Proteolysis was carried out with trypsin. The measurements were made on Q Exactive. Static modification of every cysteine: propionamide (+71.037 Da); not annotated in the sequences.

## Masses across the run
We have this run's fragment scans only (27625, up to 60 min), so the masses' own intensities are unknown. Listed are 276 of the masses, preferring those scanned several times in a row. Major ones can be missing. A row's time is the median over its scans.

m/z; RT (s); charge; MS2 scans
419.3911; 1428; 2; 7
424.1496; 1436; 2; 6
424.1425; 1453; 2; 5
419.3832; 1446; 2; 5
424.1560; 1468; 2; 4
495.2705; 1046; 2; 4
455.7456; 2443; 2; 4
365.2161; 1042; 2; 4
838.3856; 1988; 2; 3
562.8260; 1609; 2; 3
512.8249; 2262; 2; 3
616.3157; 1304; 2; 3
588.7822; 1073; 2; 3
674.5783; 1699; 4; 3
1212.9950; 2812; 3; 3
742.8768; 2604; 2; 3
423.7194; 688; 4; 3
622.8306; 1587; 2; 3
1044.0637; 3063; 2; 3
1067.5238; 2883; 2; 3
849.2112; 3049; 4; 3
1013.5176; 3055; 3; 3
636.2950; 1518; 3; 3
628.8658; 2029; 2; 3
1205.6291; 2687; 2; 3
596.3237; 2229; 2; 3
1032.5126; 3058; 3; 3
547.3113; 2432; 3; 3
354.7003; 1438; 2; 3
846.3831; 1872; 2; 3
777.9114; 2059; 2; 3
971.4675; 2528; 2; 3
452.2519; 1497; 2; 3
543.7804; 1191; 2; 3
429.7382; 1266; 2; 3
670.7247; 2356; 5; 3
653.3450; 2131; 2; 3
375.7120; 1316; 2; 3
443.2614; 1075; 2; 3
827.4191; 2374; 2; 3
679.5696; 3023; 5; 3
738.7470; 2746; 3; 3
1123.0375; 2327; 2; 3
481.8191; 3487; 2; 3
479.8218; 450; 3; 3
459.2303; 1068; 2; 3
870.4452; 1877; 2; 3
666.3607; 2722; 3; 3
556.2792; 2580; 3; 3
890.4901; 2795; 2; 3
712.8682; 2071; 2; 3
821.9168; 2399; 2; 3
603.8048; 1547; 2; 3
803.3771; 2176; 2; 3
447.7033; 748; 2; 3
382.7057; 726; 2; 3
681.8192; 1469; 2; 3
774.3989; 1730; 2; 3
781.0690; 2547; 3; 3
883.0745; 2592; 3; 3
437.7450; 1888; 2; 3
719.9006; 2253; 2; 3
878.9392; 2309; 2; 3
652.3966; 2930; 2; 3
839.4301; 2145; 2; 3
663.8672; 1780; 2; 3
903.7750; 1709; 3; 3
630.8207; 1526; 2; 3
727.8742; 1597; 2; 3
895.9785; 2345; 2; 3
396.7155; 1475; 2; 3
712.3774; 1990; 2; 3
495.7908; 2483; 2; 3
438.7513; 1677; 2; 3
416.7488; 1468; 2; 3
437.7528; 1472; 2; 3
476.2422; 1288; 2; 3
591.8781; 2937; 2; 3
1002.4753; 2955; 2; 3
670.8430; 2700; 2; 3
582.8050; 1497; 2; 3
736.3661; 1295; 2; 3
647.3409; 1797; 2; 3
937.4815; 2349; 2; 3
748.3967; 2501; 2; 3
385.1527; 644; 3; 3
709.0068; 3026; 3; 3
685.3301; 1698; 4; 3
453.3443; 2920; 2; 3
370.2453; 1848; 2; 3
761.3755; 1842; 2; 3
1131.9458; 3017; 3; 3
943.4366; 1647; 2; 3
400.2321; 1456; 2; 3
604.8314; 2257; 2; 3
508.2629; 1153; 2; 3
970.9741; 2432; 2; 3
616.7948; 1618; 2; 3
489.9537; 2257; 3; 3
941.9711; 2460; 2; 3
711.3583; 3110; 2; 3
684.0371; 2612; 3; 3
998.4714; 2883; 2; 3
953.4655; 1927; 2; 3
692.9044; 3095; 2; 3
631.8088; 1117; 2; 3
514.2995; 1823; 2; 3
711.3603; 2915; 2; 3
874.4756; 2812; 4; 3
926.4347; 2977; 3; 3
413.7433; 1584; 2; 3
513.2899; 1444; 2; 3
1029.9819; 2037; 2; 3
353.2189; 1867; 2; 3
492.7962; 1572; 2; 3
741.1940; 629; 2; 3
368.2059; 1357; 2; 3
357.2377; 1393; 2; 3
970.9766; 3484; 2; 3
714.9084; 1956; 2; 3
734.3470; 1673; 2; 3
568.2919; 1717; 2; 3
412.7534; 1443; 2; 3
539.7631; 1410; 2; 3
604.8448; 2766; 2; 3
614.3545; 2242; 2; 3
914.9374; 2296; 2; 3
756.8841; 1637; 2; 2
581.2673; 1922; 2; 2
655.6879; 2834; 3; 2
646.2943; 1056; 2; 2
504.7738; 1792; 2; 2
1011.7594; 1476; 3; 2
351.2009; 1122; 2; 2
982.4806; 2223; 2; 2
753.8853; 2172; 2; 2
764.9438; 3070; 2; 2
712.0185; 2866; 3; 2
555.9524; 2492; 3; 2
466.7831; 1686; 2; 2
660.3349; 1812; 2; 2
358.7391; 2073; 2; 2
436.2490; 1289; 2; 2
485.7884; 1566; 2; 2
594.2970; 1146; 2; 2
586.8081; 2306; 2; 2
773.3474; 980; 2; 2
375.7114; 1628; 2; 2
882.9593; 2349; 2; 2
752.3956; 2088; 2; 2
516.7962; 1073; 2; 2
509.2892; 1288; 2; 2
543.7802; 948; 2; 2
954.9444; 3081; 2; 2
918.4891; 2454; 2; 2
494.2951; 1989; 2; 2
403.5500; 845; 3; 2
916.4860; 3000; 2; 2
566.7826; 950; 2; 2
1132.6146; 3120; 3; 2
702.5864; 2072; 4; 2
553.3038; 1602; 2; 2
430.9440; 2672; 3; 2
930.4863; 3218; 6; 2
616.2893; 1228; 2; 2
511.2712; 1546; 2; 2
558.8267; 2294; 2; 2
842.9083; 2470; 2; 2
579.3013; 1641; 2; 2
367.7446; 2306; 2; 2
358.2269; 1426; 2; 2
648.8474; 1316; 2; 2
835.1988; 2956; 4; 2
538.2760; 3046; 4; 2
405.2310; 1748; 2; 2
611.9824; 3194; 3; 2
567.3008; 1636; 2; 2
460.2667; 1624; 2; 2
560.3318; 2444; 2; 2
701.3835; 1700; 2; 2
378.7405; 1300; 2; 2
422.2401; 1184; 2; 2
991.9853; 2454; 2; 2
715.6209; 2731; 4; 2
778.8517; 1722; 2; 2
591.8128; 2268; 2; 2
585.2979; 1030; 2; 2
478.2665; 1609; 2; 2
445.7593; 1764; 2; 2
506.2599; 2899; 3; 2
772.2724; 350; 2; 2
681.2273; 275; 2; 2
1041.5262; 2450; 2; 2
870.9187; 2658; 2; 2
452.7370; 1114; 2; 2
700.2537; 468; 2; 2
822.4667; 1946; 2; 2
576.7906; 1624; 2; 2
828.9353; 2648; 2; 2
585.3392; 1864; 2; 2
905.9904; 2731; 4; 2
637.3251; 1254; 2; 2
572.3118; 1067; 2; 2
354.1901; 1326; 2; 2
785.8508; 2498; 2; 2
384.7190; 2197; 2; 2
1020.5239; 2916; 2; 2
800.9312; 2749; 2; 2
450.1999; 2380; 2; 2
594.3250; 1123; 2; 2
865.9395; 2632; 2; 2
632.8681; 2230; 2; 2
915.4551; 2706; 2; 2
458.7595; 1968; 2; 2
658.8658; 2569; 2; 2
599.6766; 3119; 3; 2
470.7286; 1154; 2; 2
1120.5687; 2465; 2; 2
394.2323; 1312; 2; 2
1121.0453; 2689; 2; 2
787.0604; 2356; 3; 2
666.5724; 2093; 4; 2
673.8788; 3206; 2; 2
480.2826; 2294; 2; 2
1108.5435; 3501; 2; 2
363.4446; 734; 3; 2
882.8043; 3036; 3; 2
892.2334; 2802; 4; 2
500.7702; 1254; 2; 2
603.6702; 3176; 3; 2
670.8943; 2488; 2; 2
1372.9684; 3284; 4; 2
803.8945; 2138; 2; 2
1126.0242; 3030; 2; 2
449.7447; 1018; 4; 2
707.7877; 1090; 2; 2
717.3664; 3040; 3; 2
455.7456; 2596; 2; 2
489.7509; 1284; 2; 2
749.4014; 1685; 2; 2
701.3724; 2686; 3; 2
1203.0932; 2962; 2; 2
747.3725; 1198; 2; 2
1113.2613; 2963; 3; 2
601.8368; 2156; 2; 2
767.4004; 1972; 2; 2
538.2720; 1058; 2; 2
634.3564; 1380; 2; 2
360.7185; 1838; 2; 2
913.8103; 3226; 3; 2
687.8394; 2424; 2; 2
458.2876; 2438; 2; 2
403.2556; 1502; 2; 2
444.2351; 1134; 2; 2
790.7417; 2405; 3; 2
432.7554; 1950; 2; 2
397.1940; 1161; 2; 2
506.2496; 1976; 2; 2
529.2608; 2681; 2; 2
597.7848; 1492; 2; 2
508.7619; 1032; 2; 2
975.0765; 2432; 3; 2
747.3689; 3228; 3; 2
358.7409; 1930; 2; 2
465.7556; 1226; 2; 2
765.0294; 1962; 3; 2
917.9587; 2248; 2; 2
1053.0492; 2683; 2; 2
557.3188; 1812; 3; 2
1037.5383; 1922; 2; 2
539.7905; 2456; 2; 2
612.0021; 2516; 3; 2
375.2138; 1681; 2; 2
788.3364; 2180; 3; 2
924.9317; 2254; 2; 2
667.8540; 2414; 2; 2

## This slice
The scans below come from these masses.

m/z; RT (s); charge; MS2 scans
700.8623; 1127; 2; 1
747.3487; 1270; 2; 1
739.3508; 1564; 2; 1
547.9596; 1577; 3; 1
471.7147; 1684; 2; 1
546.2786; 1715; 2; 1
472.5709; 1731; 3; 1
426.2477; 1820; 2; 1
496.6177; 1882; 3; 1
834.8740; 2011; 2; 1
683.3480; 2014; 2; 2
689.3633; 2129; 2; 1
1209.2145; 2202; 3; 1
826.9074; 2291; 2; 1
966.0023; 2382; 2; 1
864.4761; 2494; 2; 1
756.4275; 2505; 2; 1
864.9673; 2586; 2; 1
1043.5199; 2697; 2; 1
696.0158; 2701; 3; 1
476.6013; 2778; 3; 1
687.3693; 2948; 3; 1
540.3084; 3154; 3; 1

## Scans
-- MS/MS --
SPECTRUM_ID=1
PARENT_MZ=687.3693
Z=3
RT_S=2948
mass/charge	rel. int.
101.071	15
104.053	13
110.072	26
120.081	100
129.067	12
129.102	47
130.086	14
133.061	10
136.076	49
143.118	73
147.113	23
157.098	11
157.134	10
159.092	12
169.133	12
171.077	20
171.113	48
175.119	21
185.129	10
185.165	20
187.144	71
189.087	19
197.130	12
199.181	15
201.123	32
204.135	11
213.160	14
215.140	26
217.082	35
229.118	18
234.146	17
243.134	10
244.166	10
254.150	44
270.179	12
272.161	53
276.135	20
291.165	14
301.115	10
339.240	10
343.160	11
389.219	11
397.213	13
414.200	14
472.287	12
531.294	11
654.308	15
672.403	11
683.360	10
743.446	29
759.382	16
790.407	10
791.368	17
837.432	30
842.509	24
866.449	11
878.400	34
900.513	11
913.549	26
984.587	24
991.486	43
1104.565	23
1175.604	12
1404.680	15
Peak annotations:
y1 +K: 147.11
y2 +G: 204.14
y3 +S: 291.17
y6 +SEF: 654.31
y7 +H: 791.37
y8 +S: 878.40
y9 +L: 991.49
y10 +I: 1104.57
y11 +A: 1175.60
y13 +DN: 1404.68
y14(2+) +I: 759.38
y16(2+) +GV: 837.43
b2 +GI: 171.11
b3 +T: 272.16
y1-18: 129.10
y1-17: 130.09
b3-18: 254.15
a2: 143.12
a3: 244.17
int(GV): 157.10
int(AI-28): 157.13
int(AI): 185.13
int(VI-28): 185.17
int(IT-28): 187.14
int(SE-28): 189.09
int(IT-18): 197.13
int(LS): 201.12
int(VI): 213.16
int(IT): 215.14
int(SE): 217.08
int(ID): 229.12
int(IGV): 270.18
int(DNA): 301.12
int(IDN): 343.16
int(IDNA): 414.20
H immonium: 110.07
F immonium: 120.08
Interpretation: GITIGVIDNAILSHSEFSGK via the M+2 peak
Estimated confidence: 0.99

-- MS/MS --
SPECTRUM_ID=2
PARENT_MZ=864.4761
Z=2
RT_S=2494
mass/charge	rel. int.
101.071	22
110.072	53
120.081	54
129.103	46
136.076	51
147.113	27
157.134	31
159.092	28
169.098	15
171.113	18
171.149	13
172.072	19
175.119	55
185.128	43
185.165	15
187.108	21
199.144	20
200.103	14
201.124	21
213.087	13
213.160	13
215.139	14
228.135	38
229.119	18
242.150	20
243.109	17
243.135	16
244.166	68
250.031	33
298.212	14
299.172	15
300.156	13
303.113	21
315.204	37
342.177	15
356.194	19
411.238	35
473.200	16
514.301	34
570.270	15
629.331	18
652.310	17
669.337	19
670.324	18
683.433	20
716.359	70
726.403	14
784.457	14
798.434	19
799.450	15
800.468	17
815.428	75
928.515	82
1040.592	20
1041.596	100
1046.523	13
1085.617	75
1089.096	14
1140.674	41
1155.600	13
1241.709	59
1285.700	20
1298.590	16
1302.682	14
Peak annotations:
y1 +K: 147.11
y2 +P: 244.17
y3 +A: 315.20
y5 +AQ: 514.30
y6 +D: 629.33
y7 +S: 716.36
y8 +V: 815.43
y9 +L: 928.52
y10 +L: 1041.60
y11 +V: 1140.67
y12 +T: 1241.71
b2 +LA: 185.13
b3 +N: 299.17
b4 +G: 356.19
b13: 1285.70
y1-18: 129.10
b6-18: 570.27
b7-18: 669.34
b7-17: 670.32
a2: 157.13
int(AP): 169.10
int(NG): 172.07
int(VL-28): 185.17
int(VS): 187.11
int(AQ): 200.10
int(TV): 201.12
int(VL): 213.16
int(ANG): 243.11
int(NGM): 303.11
Q immonium: 101.07
Interpretation: LANGMTVLLVSDAQAPK
Estimated confidence: 0.99

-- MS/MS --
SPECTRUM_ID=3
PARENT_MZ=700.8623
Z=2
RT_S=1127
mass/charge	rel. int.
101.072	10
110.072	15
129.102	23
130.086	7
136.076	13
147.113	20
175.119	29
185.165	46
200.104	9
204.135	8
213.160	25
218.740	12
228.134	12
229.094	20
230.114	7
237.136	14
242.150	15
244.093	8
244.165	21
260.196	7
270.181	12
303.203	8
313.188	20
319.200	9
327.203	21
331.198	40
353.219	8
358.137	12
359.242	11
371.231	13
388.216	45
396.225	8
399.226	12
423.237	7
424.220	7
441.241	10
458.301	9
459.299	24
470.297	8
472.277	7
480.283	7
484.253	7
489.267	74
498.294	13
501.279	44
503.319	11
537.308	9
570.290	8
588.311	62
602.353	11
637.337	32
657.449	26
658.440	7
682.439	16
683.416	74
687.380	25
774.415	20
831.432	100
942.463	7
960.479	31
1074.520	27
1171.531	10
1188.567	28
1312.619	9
Peak annotations:
y1 +R: 175.12
y4 +PQT: 501.28
y5 +S: 588.31
y6 +V: 687.38
y7 +S: 774.42
y8 +G: 831.43
y9 +E: 960.48
y10 +N: 1074.52
y11 +N: 1188.57
b2 +VL: 213.16
b3 +N: 327.20
b4 +N: 441.24
b5 +E: 570.29
y4-17: 484.25
y9-18: 942.46
y11-17: 1171.53
b4-18: 423.24
b4-17: 424.22
a2: 185.17
int(LN): 228.13
int(NN): 229.09
int(QT): 230.11
int(NE): 244.09
int(NNE): 358.14
Q immonium: 101.07
Interpretation: VLNNEGSVSPQTR
Estimated confidence: 0.99

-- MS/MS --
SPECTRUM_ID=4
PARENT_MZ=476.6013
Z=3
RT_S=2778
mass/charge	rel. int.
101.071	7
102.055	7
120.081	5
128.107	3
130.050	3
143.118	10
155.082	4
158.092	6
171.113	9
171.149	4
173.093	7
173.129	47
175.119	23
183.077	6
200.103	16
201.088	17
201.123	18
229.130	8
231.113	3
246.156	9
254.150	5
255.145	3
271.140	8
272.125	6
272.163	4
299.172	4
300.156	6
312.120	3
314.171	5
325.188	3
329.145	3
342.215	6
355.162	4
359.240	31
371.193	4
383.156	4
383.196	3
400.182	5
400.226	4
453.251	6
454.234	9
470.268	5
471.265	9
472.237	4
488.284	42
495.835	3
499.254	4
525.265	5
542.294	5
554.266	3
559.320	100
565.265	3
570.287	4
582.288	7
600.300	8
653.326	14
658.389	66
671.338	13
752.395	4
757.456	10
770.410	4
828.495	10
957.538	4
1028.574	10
Peak annotations:
y1 +R: 175.12
y2 +A: 246.16
y3 +L: 359.24
y4 +E: 488.28
y5 +A: 559.32
y6 +V: 658.39
y7 +V: 757.46
y8 +A: 828.50
y9 +E: 957.54
y10 +A: 1028.57
b2 +TV: 201.12
b3 +A: 272.16
b6 +QAE: 600.30
b7 +A: 671.34
b8 +V: 770.41
y1-17: 158.09
y2-17: 229.13
y3-17: 342.22
y4-18: 470.27
y5-17: 542.29
b3-18: 254.15
b4-17: 383.20
b5-18: 453.25
b5-17: 454.23
b6-18: 582.29
b7-18: 653.33
b8-18: 752.40
a2: 173.13
int(VA-28): 143.12
int(VA): 171.11
int(AE-28): 173.09
int(AE-18): 183.08
int(AQ): 200.10
int(AE): 201.09
int(AQA): 271.14
int(AEA): 272.13
int(VAQ): 299.17
int(EAV): 300.16
int(AEL): 314.17
int(QAE): 329.15
int(AEAV): 371.19
int(AQAE): 400.18
Q immonium: 101.07
E immonium: 102.06
Interpretation: TVAQAEAVVAELAR
Estimated confidence: 0.99

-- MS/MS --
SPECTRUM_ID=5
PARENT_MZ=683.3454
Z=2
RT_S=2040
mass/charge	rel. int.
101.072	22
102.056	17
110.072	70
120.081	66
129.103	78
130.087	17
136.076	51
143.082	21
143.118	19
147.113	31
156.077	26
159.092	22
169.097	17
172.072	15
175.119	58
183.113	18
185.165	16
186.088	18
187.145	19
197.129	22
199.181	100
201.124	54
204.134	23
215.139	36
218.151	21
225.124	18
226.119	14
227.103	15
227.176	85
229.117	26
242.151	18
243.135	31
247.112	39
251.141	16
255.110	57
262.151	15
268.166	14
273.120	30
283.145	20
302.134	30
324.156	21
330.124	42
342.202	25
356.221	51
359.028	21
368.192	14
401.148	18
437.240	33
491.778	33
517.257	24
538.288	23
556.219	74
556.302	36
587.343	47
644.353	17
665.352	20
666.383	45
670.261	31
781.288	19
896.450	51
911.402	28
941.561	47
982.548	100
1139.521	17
Peak annotations:
y1 +H: 156.08
y2 +C: 330.12
y4 +PE: 556.22
y5 +N: 670.26
y7 +LQ: 911.40
y9 +EV: 1139.52
b2 +IL: 227.18
b3 +E: 356.22
y6-17: 781.29
a2: 199.18
int(LEV): 342.20
int(PEC): 401.15
Q immonium: 101.07
E immonium: 102.06
H immonium: 110.07
Interpretation: ILEVLQNPECH
Estimated confidence: 0.99

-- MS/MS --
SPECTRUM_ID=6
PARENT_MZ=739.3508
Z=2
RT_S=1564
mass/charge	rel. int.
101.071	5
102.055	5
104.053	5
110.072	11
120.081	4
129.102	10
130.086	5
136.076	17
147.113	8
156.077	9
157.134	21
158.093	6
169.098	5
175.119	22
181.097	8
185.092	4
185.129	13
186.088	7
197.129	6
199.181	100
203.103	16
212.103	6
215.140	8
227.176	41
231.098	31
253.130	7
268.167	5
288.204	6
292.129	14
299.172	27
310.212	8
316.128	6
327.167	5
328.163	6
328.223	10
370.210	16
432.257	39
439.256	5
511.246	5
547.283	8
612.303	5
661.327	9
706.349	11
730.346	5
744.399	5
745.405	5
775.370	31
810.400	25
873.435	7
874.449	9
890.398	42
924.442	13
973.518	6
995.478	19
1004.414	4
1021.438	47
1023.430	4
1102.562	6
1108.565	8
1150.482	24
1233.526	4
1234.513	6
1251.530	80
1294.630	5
Peak annotations:
y1 +R: 175.12
y2 +L: 288.20
y4 +GS: 432.26
y5 +D: 547.28
y6 +N: 661.33
y7 +N: 775.37
y8 +D: 890.40
y9 +M: 1021.44
y10 +E: 1150.48
y11 +T: 1251.53
b2 +II: 227.18
b3 +T: 328.22
y1-17: 158.09
y9-17: 1004.41
y11-18: 1233.53
y11-17: 1234.51
b3-18: 310.21
b4-18: 439.26
a2: 199.18
p-18(2+): 730.35
int(IT-18): 197.13
int(TE-28): 203.10
int(IT): 215.14
int(TE): 231.10
E immonium: 102.06
M immonium: 104.05
Interpretation: IITEMDNNDGSLR
Estimated confidence: 0.99

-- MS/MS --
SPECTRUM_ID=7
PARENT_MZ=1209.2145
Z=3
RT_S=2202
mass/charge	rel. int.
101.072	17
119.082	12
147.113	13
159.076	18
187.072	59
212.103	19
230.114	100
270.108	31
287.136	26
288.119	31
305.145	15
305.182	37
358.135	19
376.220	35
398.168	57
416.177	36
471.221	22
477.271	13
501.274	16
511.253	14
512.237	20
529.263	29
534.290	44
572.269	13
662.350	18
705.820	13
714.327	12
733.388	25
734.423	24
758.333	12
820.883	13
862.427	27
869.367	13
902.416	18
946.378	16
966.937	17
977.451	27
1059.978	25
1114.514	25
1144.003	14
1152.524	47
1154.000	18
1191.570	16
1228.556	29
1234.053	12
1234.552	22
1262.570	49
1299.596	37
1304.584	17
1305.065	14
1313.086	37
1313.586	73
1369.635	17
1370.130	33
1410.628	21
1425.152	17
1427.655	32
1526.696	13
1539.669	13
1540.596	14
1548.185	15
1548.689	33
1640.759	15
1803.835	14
Peak annotations:
y1 +K: 147.11
y3 +GT: 305.18
y4 +A: 376.22
y5 +T: 477.27
y6 +G: 534.29
y7 +Q: 662.35
y8 +A: 733.39
y9 +E: 862.43
y10 +D: 977.45
y11 +H: 1114.51
y12 +N: 1228.56
y13 +A: 1299.60
y14 +Q: 1427.66
y14(2+): 714.33
y16 +NV: 1640.76
y16(2+): 820.88
y17 +Y: 1803.84
y17(2+): 902.42
y18(2+) +E: 966.94
y19(2+) +W: 1059.98
y21(2+) +GQ: 1152.52
y22(2+) +Y: 1234.05
y23(2+) +G: 1262.57
y24(2+) +T: 1313.09
y25(2+) +L: 1369.64
y28(2+) +NDQ: 1548.19
b2 +GE: 187.07
b3 +T: 288.12
b4 +Q: 416.18
b5 +I: 529.26
b7 +ND: 758.33
y14-17: 1410.63
y14-17(2+): 705.82
y21-17(2+): 1144.00
y24-17(2+): 1304.58
y26-17(2+): 1425.15
y28-17(2+): 1539.67
b3-18: 270.11
b4-18: 398.17
b5-18: 511.25
b5-17: 512.24
b8-17: 869.37
a2: 159.08
int(TQ-18): 212.10
int(TQ): 230.11
int(QGT): 287.14
int(NDQ): 358.14
int(QIND): 471.22
Q immonium: 101.07
y22(2+) iso1: 1234.55
y24(2+) iso1: 1313.59
y25(2+) iso1: 1370.13
y28(2+) iso1: 1548.69
Interpretation: GETQINDQLTGYGQWEYNVQANHDEAQGTAGTK via the M+2 peak
Estimated confidence: 0.65
Competing matches: GETQINDQ[+0.9840]LTGYGQWEYNVQANHDEAQGTAGTK via the M+1 peak (0.30)
The extra dalton could be deamidation or an isotope peak.

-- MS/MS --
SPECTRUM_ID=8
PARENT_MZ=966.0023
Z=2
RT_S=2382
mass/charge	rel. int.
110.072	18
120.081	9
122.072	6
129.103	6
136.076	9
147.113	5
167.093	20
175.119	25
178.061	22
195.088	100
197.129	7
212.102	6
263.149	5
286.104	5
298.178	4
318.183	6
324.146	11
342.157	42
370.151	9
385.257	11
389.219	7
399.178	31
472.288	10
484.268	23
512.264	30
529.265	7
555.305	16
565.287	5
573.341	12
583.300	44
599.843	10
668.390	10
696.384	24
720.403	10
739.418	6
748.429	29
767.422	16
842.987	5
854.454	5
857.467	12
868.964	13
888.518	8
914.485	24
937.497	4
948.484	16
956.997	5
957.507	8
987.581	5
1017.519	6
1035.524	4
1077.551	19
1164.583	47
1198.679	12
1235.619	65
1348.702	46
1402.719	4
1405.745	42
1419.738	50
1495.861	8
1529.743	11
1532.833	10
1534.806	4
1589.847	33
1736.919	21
Peak annotations:
y1 +R: 175.12
y3 +PI: 385.26
y4 +S: 472.29
y5 +T: 573.34
y6 +F: 720.40
y7 +H: 857.47
y8 +G: 914.49
y9 +Y: 1077.55
y10 +S: 1164.58
y11 +A: 1235.62
y12 +L: 1348.70
y13 +A: 1419.74
y14 +L: 1532.83
y15 +G: 1589.85
y16 +F: 1736.92
y16(2+): 868.96
y17(2+) +H: 937.50
b2 +GH: 195.09
b3 +F: 342.16
b4 +G: 399.18
b5 +L: 512.26
b6 +A: 583.30
b7 +L: 696.38
b8 +A: 767.42
b9 +S: 854.45
b10 +Y: 1017.52
y13-17: 1402.72
b3-18: 324.15
b6-18: 565.29
a2: 167.09
a5: 484.27
a6: 555.31
a7: 668.39
p-18(2+): 957.00
int(SPI): 298.18
int(FGL): 318.18
int(FGLA): 389.22
H immonium: 110.07
F immonium: 120.08
Y immonium: 136.08
Interpretation: GHFGLALASYGHFTSPIR
Estimated confidence: 0.99

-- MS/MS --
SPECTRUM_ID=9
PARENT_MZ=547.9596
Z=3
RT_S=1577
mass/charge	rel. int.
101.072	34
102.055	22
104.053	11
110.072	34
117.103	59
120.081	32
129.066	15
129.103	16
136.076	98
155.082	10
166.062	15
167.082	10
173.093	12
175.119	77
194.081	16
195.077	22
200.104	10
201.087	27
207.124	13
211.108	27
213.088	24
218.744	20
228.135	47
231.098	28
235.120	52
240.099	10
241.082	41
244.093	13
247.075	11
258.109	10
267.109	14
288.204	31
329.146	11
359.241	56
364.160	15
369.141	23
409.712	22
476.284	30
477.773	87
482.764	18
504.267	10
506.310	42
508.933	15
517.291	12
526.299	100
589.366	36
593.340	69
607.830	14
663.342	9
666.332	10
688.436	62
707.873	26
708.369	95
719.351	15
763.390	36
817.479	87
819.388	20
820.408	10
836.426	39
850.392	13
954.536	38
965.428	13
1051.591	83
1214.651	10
Peak annotations:
y1 +R: 175.12
y4 +TTV: 476.28
y5 +I: 589.37
y6 +V: 688.44
y7 +E: 817.48
y8 +H: 954.54
y8(2+): 477.77
y9 +P: 1051.59
y9(2+): 526.30
y10 +Y: 1214.65
y10(2+): 607.83
y12(2+) +AE: 707.87
b2 +VQ: 228.14
y9-18(2+): 517.29
y11-18(2+): 663.34
y13-17(2+): 763.39
b2-17: 211.11
int(AE-28): 173.09
int(QA): 200.10
int(AE): 201.09
int(PH-28): 207.12
int(PH): 235.12
int(HE): 267.11
int(QAE): 329.15
int(PHE): 364.16
Q immonium: 101.07
E immonium: 102.06
H immonium: 110.07
Y immonium: 136.08
Interpretation: VQAEYPHEVITTVR
Estimated confidence: 0.99

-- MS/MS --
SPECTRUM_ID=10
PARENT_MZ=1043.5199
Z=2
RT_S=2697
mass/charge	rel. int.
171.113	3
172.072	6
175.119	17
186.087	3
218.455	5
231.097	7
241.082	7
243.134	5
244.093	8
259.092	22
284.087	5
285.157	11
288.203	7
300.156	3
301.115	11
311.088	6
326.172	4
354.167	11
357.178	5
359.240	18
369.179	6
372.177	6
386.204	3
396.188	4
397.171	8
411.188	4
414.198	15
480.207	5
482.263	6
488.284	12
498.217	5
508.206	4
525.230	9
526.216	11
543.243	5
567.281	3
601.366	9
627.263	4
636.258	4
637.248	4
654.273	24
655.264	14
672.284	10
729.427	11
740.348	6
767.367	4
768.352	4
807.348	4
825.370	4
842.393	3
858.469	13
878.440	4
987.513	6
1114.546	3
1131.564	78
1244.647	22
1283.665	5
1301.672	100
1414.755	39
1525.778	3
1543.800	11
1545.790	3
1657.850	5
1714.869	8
Peak annotations:
y1 +R: 175.12
y2 +L: 288.20
y3 +A: 359.24
y4 +E: 488.28
y5 +L: 601.37
y6 +Q: 729.43
y7 +E: 858.47
y8 +E: 987.51
y10 +SG: 1131.56
y11 +L: 1244.65
y12 +G: 1301.67
y13 +L: 1414.76
y14 +E: 1543.80
y15 +N: 1657.85
y16 +G: 1714.87
b2 +EE: 259.09
b3 +L: 372.18
b5 +GN: 543.24
b6 +E: 672.28
b8 +LG: 842.39
y10-17: 1114.55
y12-18: 1283.67
y14-18: 1525.78
b2-18: 241.08
b3-18: 354.17
b4-18: 411.19
b5-18: 525.23
b5-17: 526.22
b6-18: 654.27
b6-17: 655.26
b8-17: 825.37
a2: 231.10
int(LG): 171.11
int(GN): 172.07
int(EL): 243.13
int(NE): 244.09
int(LGN): 285.16
int(ELG): 300.16
int(GNE): 301.12
int(NEL): 357.18
int(ELGN): 414.20
Interpretation: EELGNELGLSGEEQLEALR
Estimated confidence: 0.99

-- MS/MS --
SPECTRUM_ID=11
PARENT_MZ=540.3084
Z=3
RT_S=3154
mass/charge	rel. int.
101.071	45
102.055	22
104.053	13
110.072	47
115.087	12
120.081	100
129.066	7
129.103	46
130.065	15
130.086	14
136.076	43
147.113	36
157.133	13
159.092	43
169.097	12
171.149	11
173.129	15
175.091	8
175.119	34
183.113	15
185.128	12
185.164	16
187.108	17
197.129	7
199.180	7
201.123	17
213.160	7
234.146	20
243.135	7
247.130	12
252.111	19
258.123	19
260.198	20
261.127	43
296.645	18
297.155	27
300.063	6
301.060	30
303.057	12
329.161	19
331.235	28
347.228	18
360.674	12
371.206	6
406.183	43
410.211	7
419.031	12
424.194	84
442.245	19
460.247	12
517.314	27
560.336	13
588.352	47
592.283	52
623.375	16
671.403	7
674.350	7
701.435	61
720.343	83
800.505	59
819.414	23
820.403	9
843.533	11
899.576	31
Peak annotations:
y1 +K: 147.11
y2 +L: 260.20
y3 +A: 331.24
y4 +W: 517.31
y5 +A: 588.35
y6 +L: 701.44
y7 +V: 800.51
y8 +V: 899.58
b2 +HN: 252.11
b4 +AT: 424.19
b5(2+) +P: 261.13
b6 +A: 592.28
b6(2+): 296.65
b7 +Q: 720.34
b7(2+): 360.67
b8 +V: 819.41
b8(2+): 410.21
y1-18: 129.10
y1-17: 130.09
b4-18: 406.18
int(LA-28): 157.13
int(PA): 169.10
int(LA): 185.13
int(VL-28): 185.16
int(VL): 213.16
int(AW): 258.12
int(PAQ): 297.16
int(AWA): 329.16
int(LAW): 371.21
int(LAWA): 442.25
Q immonium: 101.07
H immonium: 110.07
W immonium: 159.09
Interpretation: HNATPAQVVLAWALK
Estimated confidence: 0.99

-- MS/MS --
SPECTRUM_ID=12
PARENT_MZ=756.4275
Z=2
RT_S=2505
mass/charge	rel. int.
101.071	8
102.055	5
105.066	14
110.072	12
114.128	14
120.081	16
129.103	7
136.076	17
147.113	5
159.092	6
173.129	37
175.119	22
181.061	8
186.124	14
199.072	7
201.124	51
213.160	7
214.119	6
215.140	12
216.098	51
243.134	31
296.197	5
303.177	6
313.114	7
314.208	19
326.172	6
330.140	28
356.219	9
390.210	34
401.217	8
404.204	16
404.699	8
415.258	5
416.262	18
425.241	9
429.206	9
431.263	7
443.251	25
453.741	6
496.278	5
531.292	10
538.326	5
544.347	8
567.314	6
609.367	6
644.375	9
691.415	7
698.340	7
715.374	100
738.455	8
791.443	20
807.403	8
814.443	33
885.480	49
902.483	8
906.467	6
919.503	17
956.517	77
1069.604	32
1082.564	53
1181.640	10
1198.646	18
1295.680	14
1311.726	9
Peak annotations:
y1 +R: 175.12
y3 +GA: 303.18
y4 +S: 390.21
y7 +PLD: 715.37
y8 +V: 814.44
y9 +A: 885.48
y10 +A: 956.52
y11 +I: 1069.60
y12 +E: 1198.65
y13 +L: 1311.73
b2 +TV: 201.12
b3 +L: 314.21
b4 +E: 443.25
b3-18: 296.20
b4-18: 425.24
b5-18: 538.33
b6-18: 609.37
a2: 173.13
a4: 415.26
int(VL): 213.16
int(LE-28): 215.14
int(SGA): 216.10
int(LE): 243.13
int(PLD): 326.17
int(LEI): 356.22
E immonium: 102.06
Interpretation: TVLEIAAVPLDSGAR
Estimated confidence: 0.99

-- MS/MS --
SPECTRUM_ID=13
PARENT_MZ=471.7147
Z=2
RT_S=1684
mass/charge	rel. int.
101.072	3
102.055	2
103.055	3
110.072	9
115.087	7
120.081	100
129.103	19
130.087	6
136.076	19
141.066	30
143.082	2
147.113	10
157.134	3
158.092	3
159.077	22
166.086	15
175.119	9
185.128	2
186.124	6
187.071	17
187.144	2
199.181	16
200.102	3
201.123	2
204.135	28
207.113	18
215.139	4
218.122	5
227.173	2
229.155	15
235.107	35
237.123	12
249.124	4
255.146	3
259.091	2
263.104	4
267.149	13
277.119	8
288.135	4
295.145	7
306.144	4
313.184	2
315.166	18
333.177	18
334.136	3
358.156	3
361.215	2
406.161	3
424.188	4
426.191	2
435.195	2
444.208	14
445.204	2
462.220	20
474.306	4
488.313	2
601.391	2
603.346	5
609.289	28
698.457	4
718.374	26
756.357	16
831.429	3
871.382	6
Peak annotations:
y1 +K: 147.11
y2 +G: 204.14
y3 +E: 333.18
y4 +E: 462.22
y5 +F: 609.29
y6 +F: 756.36
y7 +D: 871.38
b2 +AD: 187.07
y1-18: 129.10
y1-17: 130.09
y2-18: 186.12
y3-18: 315.17
y4-18: 444.21
a2: 159.08
a3: 306.14
int(DF-28): 235.11
int(FE-28): 249.12
int(EE): 259.09
int(DF): 263.10
int(FF-28): 267.15
int(FE): 277.12
int(FF): 295.15
int(FEE): 406.16
int(FFE): 424.19
E immonium: 102.06
F immonium: 120.08
Interpretation: ADFFEEGK
Estimated confidence: 0.99

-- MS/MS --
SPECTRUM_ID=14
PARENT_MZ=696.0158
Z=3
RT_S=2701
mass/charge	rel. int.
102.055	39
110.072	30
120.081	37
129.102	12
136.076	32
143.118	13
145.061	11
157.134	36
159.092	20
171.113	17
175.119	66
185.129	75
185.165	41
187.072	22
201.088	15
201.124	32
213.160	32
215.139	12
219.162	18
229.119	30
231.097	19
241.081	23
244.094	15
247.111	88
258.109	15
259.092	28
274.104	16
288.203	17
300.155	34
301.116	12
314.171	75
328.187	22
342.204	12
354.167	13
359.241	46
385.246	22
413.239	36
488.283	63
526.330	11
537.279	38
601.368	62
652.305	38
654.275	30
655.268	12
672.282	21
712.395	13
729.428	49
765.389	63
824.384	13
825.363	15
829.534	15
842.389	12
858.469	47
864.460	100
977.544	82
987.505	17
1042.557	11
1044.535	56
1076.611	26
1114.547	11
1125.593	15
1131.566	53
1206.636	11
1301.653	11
The same neutral mass as scan 10, in a different charge state and at about the same time. Shared peaks include scan 10's y2, y3, y4, y5, y6, y7, y8 and y10.
Peak annotations:
y1 +R: 175.12
y2 +L: 288.20
y3 +A: 359.24
y4 +E: 488.28
y5 +L: 601.37
y6 +Q: 729.43
y7 +E: 858.47
y8 +E: 987.51
y9 +G: 1044.54
y10 +S: 1131.57
b2 +EE: 259.09
b6: 672.28
b8 +LG: 842.39
y6-17: 712.40
y10-17: 1114.55
b2-18: 241.08
b3-18: 354.17
b6-18: 654.28
b8-18: 824.38
b8-17: 825.36
a1: 102.06
a2: 231.10
int(SGE): 274.10
int(ELG): 300.16
int(GNE): 301.12
int(LEA): 314.17
int(ELGL): 413.24
Interpretation: EELGNELGLSGEEQLEALR
Estimated confidence: 0.99

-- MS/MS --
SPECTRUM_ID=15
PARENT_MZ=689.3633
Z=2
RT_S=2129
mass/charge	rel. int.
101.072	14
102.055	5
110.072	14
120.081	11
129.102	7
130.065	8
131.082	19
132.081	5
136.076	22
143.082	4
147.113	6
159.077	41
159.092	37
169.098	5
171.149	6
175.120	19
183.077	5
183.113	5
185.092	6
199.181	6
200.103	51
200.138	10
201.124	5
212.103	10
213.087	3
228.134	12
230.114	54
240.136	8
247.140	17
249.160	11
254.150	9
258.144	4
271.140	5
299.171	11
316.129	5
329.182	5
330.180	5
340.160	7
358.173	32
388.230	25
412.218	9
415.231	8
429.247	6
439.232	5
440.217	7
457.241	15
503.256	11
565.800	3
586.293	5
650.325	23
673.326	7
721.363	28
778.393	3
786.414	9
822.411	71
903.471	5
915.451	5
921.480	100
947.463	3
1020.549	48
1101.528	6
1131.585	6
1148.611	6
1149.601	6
Peak annotations:
y1 +R: 175.12
y3 +NV: 388.23
y4 +D: 503.26
y5 +F: 650.33
y6 +A: 721.36
y7 +T: 822.41
y8 +V: 921.48
y9 +V: 1020.55
y10 +Q: 1148.61
b2 +SA: 159.08
b3 +A: 230.11
b4 +Q: 358.17
b5 +V: 457.24
y8-18: 903.47
y10-17: 1131.59
y10-18(2+): 565.80
b3-18: 212.10
b4-18: 340.16
b5-18: 439.23
b5-17: 440.22
a2: 131.08
a4: 330.18
a5: 429.25
int(AA): 143.08
int(VT-18): 183.11
int(AQ): 200.10
int(QV-28): 200.14
int(VT): 201.12
int(QV): 228.13
int(AAQ): 271.14
int(AQV): 299.17
Q immonium: 101.07
F immonium: 120.08
Interpretation: SAAQVVTAFDNVR
Estimated confidence: 0.99

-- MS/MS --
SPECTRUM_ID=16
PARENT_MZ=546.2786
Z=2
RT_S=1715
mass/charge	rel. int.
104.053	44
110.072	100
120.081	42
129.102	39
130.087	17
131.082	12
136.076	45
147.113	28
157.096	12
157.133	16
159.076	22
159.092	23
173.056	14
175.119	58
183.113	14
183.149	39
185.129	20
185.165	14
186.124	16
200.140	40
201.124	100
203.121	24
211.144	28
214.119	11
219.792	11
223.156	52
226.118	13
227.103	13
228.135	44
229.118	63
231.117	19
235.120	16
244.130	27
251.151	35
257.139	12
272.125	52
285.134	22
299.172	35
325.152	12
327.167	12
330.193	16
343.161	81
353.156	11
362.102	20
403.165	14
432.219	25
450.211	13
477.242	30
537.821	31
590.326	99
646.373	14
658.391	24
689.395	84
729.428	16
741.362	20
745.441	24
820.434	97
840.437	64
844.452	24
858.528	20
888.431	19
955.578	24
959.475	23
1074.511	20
Peak annotations:
y1 +R: 175.12
y4 +NTS: 477.24
y5 +I: 590.33
y6 +V: 689.40
y7 +M: 820.43
b2 +N[+0.9840]G: 173.06
b3 +V: 272.13
b4 +M: 403.17
a3: 244.13
M immonium: 104.05
Interpretation: N[+0.9840]GVMVINTSR
Estimated confidence: 0.98

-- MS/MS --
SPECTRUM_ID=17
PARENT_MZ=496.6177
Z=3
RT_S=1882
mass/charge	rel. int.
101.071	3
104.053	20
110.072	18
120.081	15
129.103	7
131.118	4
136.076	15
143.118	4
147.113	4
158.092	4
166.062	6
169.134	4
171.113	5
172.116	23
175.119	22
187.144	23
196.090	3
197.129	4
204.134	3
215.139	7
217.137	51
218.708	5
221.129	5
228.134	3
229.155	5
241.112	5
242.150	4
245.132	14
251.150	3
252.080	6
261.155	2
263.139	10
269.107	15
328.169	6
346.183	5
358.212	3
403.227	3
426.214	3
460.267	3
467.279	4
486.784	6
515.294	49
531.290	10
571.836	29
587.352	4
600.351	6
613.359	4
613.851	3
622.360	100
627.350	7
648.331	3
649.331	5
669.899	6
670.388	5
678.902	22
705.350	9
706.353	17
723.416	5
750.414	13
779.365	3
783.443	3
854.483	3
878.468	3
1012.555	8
Peak annotations:
y1 +R: 175.12
y5: 531.29
y9(2+): 486.78
y10(2+) +G: 515.29
y11(2+) +I: 571.84
y12(2+) +T: 622.36
y13(2+) +L: 678.90
b2 +ML: 245.13
b3 +T: 346.18
y1-17: 158.09
y8-17: 854.48
y10-17: 1012.56
y12-18(2+): 613.36
y12-17(2+): 613.85
y13-18(2+): 669.90
y13-17(2+): 670.39
b3-18: 328.17
b8-18: 783.44
a2: 217.14
int(IG-28): 143.12
int(IG): 171.11
int(LT-28): 187.14
int(LT-18): 197.13
int(LT): 215.14
M immonium: 104.05
Interpretation: MLTIGTALRPSATR
Estimated confidence: 0.99

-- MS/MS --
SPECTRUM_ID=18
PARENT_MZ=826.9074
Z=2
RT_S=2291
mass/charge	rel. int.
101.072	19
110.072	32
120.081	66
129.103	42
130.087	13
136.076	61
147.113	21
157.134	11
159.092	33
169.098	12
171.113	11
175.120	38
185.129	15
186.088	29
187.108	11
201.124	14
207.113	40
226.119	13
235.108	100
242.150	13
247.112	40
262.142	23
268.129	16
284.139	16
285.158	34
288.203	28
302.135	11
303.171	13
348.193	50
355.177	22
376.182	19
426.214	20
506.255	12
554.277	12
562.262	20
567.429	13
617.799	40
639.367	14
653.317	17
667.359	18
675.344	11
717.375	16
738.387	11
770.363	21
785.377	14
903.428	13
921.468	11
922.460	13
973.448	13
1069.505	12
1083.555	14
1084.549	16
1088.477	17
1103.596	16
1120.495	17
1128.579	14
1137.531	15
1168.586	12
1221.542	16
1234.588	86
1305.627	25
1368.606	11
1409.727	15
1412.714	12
Peak annotations:
y1 +K: 147.11
y2 +D: 262.14
y7: 903.43
y9 +SF: 1137.53
y10 +P: 1234.59
y10(2+): 617.80
y11 +A: 1305.63
y11(2+): 653.32
b2 +YA: 235.11
b3 +I: 348.19
y1-18: 129.10
y1-17: 130.09
a2: 207.11
int(AI-28): 157.13
int(AP): 169.10
int(AI): 185.13
F immonium: 120.08
Y immonium: 136.08
W immonium: 159.09
Interpretation: YAIAPSFSWRPDDK
Estimated confidence: 0.99

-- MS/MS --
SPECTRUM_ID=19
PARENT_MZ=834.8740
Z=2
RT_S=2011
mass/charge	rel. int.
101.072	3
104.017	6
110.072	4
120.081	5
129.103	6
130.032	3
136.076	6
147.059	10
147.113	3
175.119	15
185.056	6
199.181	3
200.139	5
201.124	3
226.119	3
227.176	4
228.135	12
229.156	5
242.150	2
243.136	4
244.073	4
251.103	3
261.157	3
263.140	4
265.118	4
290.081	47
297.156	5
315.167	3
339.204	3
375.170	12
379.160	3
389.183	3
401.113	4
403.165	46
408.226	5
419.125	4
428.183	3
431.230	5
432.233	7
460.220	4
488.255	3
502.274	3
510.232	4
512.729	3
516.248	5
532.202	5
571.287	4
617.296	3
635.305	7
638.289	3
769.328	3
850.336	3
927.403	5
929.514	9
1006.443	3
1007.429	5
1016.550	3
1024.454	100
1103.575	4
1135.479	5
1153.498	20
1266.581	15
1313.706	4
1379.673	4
Peak annotations:
y1 +R: 175.12
y4 +GYD: 510.23
y5 +Q: 638.29
y6 +M: 769.33
y8 +GT: 927.40
y9 +P: 1024.45
y9(2+): 512.73
y10 +E: 1153.50
y11 +L: 1266.58
y12 +I: 1379.67
b2 +CD: 290.08
b3 +I: 403.17
b4 +L: 516.25
y9-18: 1006.44
y9-17: 1007.43
y10-18: 1135.48
a1: 147.06
a3: 375.17
a4: 488.26
int(IL-28): 199.18
int(IL): 227.18
int(LE): 243.14
Q immonium: 101.07
Y immonium: 136.08
Interpretation: CDILEPGTMQGYDR
Estimated confidence: 0.99

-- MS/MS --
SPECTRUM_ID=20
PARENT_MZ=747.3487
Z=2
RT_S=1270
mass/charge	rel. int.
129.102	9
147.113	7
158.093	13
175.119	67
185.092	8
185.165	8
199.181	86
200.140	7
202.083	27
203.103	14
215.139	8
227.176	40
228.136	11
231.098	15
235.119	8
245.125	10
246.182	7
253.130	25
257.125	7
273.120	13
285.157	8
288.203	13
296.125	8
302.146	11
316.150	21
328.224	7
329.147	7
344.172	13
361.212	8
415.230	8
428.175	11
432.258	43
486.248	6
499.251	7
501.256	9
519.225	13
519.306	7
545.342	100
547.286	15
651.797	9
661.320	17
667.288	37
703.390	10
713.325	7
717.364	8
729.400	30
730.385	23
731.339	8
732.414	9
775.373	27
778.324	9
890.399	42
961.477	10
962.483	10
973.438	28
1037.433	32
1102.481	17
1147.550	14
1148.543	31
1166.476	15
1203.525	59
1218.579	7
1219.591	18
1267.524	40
Compared with scan 6, this peptide measures about 16.00 Da heavier. The peaks in common include that scan's b2, b3, y1, y2, y4, y5, y7 and y8. Moved by the same mass: scan 6's y9 to 1037.43, y10 to 1166.48, y11 to 1267.52.
Peak annotations:
y1 +R: 175.12
y2 +L: 288.20
y4 +GS: 432.26
y5 +D: 547.29
y7 +NN: 775.37
y8 +D: 890.40
y9 +M[+15.9949]: 1037.43
y9(2+): 519.23
y10 +E: 1166.48
y11 +T: 1267.52
b2 +II: 227.18
b3 +T: 328.22
y1-17: 158.09
y4-17: 415.23
y9-64: 973.44
y10-64: 1102.48
y11-64: 1203.53
a2: 199.18
Interpretation: IITEM[+15.9949]DNNDGSLR
Estimated confidence: 0.99

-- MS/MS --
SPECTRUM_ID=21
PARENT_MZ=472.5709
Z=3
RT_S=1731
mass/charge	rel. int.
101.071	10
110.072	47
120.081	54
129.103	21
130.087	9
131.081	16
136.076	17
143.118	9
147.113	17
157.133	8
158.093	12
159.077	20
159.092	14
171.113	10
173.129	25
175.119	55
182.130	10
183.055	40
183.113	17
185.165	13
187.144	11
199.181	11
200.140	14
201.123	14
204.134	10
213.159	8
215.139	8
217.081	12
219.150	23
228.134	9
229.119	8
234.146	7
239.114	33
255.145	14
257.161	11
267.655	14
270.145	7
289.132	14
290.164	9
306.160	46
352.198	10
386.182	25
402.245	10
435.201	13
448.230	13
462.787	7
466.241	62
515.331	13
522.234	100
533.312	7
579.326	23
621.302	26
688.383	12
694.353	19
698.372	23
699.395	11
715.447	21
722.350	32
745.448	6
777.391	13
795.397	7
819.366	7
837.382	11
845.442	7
Peak annotations:
y1 +R: 175.12
y2 +M: 306.16
y3 +E: 435.20
y4 +S: 522.23
y5 +V: 621.30
y6 +T: 722.35
y7 +D: 837.38
b2 +HT: 239.11
b3 +L: 352.20
b4 +N: 466.24
b5 +I: 579.33
b5(2+): 290.16
b6 +D: 694.35
b7 +T: 795.40
y1-17: 158.09
y2-17: 289.13
y7-18: 819.37
b4-18: 448.23
b7-18: 777.39
int(TV-28): 173.13
int(TV-18): 183.11
int(TL-28): 187.14
int(LN-28): 200.14
int(TV): 201.12
int(TL): 215.14
int(DT): 217.08
int(LN): 228.13
int(ID): 229.12
H immonium: 110.07
Interpretation: HTLNIDTVSEMR
Estimated confidence: 0.99

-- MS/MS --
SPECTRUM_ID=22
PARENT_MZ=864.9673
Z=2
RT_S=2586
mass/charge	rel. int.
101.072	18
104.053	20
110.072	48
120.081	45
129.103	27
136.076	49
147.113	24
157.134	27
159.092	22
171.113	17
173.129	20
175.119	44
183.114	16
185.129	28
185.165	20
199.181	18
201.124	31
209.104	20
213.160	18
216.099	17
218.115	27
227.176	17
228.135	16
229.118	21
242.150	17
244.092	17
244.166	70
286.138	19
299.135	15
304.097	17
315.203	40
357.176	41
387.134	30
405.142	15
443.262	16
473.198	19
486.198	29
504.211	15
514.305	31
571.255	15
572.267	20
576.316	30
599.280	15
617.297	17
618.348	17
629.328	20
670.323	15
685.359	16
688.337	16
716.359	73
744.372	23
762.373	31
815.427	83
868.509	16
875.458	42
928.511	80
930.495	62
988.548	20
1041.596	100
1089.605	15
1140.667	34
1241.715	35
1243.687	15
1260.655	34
Compared with scan 2, the neutral mass is about 0.98 Da heavier. The peaks in common include that scan's y5, y6, y7, y8, y9, y10, y11 and y12. Moved by the same mass: that scan's b4 to 357.18.
Peak annotations:
y1 +K: 147.11
y2 +P: 244.17
y3 +A: 315.20
y4 +Q: 443.26
y5 +A: 514.31
y6 +D: 629.33
y7 +S: 716.36
y8 +V: 815.43
y9 +L: 928.51
y10 +L: 1041.60
y11 +V: 1140.67
y12 +T: 1241.72
b2 +LA: 185.13
b4 +N[+0.9840]G: 357.18
b7 +MTV: 688.34
y1-18: 129.10
b6-18: 571.26
b7-18: 670.32
a2: 157.13
int(TV-28): 173.13
int(TV-18): 183.11
int(VL-28): 185.17
int(LL-28): 199.18
int(TV): 201.12
int(VL): 213.16
int(LL): 227.18
int(AN[+0.9840]G): 244.09
int(N[+0.9840]GM): 304.10
int(N[+0.9840]GMT): 405.14
Q immonium: 101.07
M immonium: 104.05
Interpretation: LAN[+0.9840]GMTVLLVSDAQAPK
Estimated confidence: 0.98

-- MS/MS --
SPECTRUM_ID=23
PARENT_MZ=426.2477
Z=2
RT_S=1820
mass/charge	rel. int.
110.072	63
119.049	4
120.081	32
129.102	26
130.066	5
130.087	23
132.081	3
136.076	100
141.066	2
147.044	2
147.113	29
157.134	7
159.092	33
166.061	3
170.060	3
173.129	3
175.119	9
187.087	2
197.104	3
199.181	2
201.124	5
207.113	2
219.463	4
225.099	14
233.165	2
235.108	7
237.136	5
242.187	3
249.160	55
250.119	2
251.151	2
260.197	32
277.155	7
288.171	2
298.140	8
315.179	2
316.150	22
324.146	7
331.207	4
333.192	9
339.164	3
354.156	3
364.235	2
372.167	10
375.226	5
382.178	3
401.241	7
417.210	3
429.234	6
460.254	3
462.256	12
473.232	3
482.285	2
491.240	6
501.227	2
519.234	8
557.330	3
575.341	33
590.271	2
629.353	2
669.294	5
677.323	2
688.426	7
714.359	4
Peak annotations:
y1 +K: 147.11
y2 +I: 260.20
y3 +D: 375.23
y4 +S: 462.26
y5 +L: 575.34
y5(2+): 288.17
y6 +I: 688.43
b2 +YI: 277.16
y1-18: 129.10
y1-17: 130.09
y2-18: 242.19
y5-18: 557.33
a2: 249.16
int(LS-28): 173.13
int(LS): 201.12
int(LSD-18): 298.14
int(LSD): 316.15
int(ILSD): 429.23
Y immonium: 136.08
Interpretation: YILSDIK
Estimated confidence: 0.99

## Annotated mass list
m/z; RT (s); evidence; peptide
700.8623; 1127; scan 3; VLNNEGSVSPQTR
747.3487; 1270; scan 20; IITEM[+15.9949]DNNDGSLR
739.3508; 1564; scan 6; IITEMDNNDGSLR
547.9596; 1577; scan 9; VQAEYPHEVITTVR
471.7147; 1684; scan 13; ADFFEEGK
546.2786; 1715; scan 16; N[+0.9840]GVMVINTSR
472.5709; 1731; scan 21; HTLNIDTVSEMR
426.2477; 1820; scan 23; YILSDIK
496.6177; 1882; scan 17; MLTIGTALRPSATR
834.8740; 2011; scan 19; CDILEPGTMQGYDR
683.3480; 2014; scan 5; ILEVLQNPECH
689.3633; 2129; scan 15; SAAQVVTAFDNVR
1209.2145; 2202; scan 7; GETQINDQLTGYGQWEYNVQANHDEAQGTAGTK via the M+2 peak (uncertain)
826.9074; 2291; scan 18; YAIAPSFSWRPDDK
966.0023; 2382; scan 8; GHFGLALASYGHFTSPIR
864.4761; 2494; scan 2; LANGMTVLLVSDAQAPK
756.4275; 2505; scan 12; TVLEIAAVPLDSGAR
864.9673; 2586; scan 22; LAN[+0.9840]GMTVLLVSDAQAPK
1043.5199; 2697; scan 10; EELGNELGLSGEEQLEALR
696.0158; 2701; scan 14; EELGNELGLSGEEQLEALR
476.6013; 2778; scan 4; TVAQAEAVVAELAR
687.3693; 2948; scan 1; GITIGVIDNAILSHSEFSGK via the M+2 peak
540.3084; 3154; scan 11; HNATPAQVVLAWALK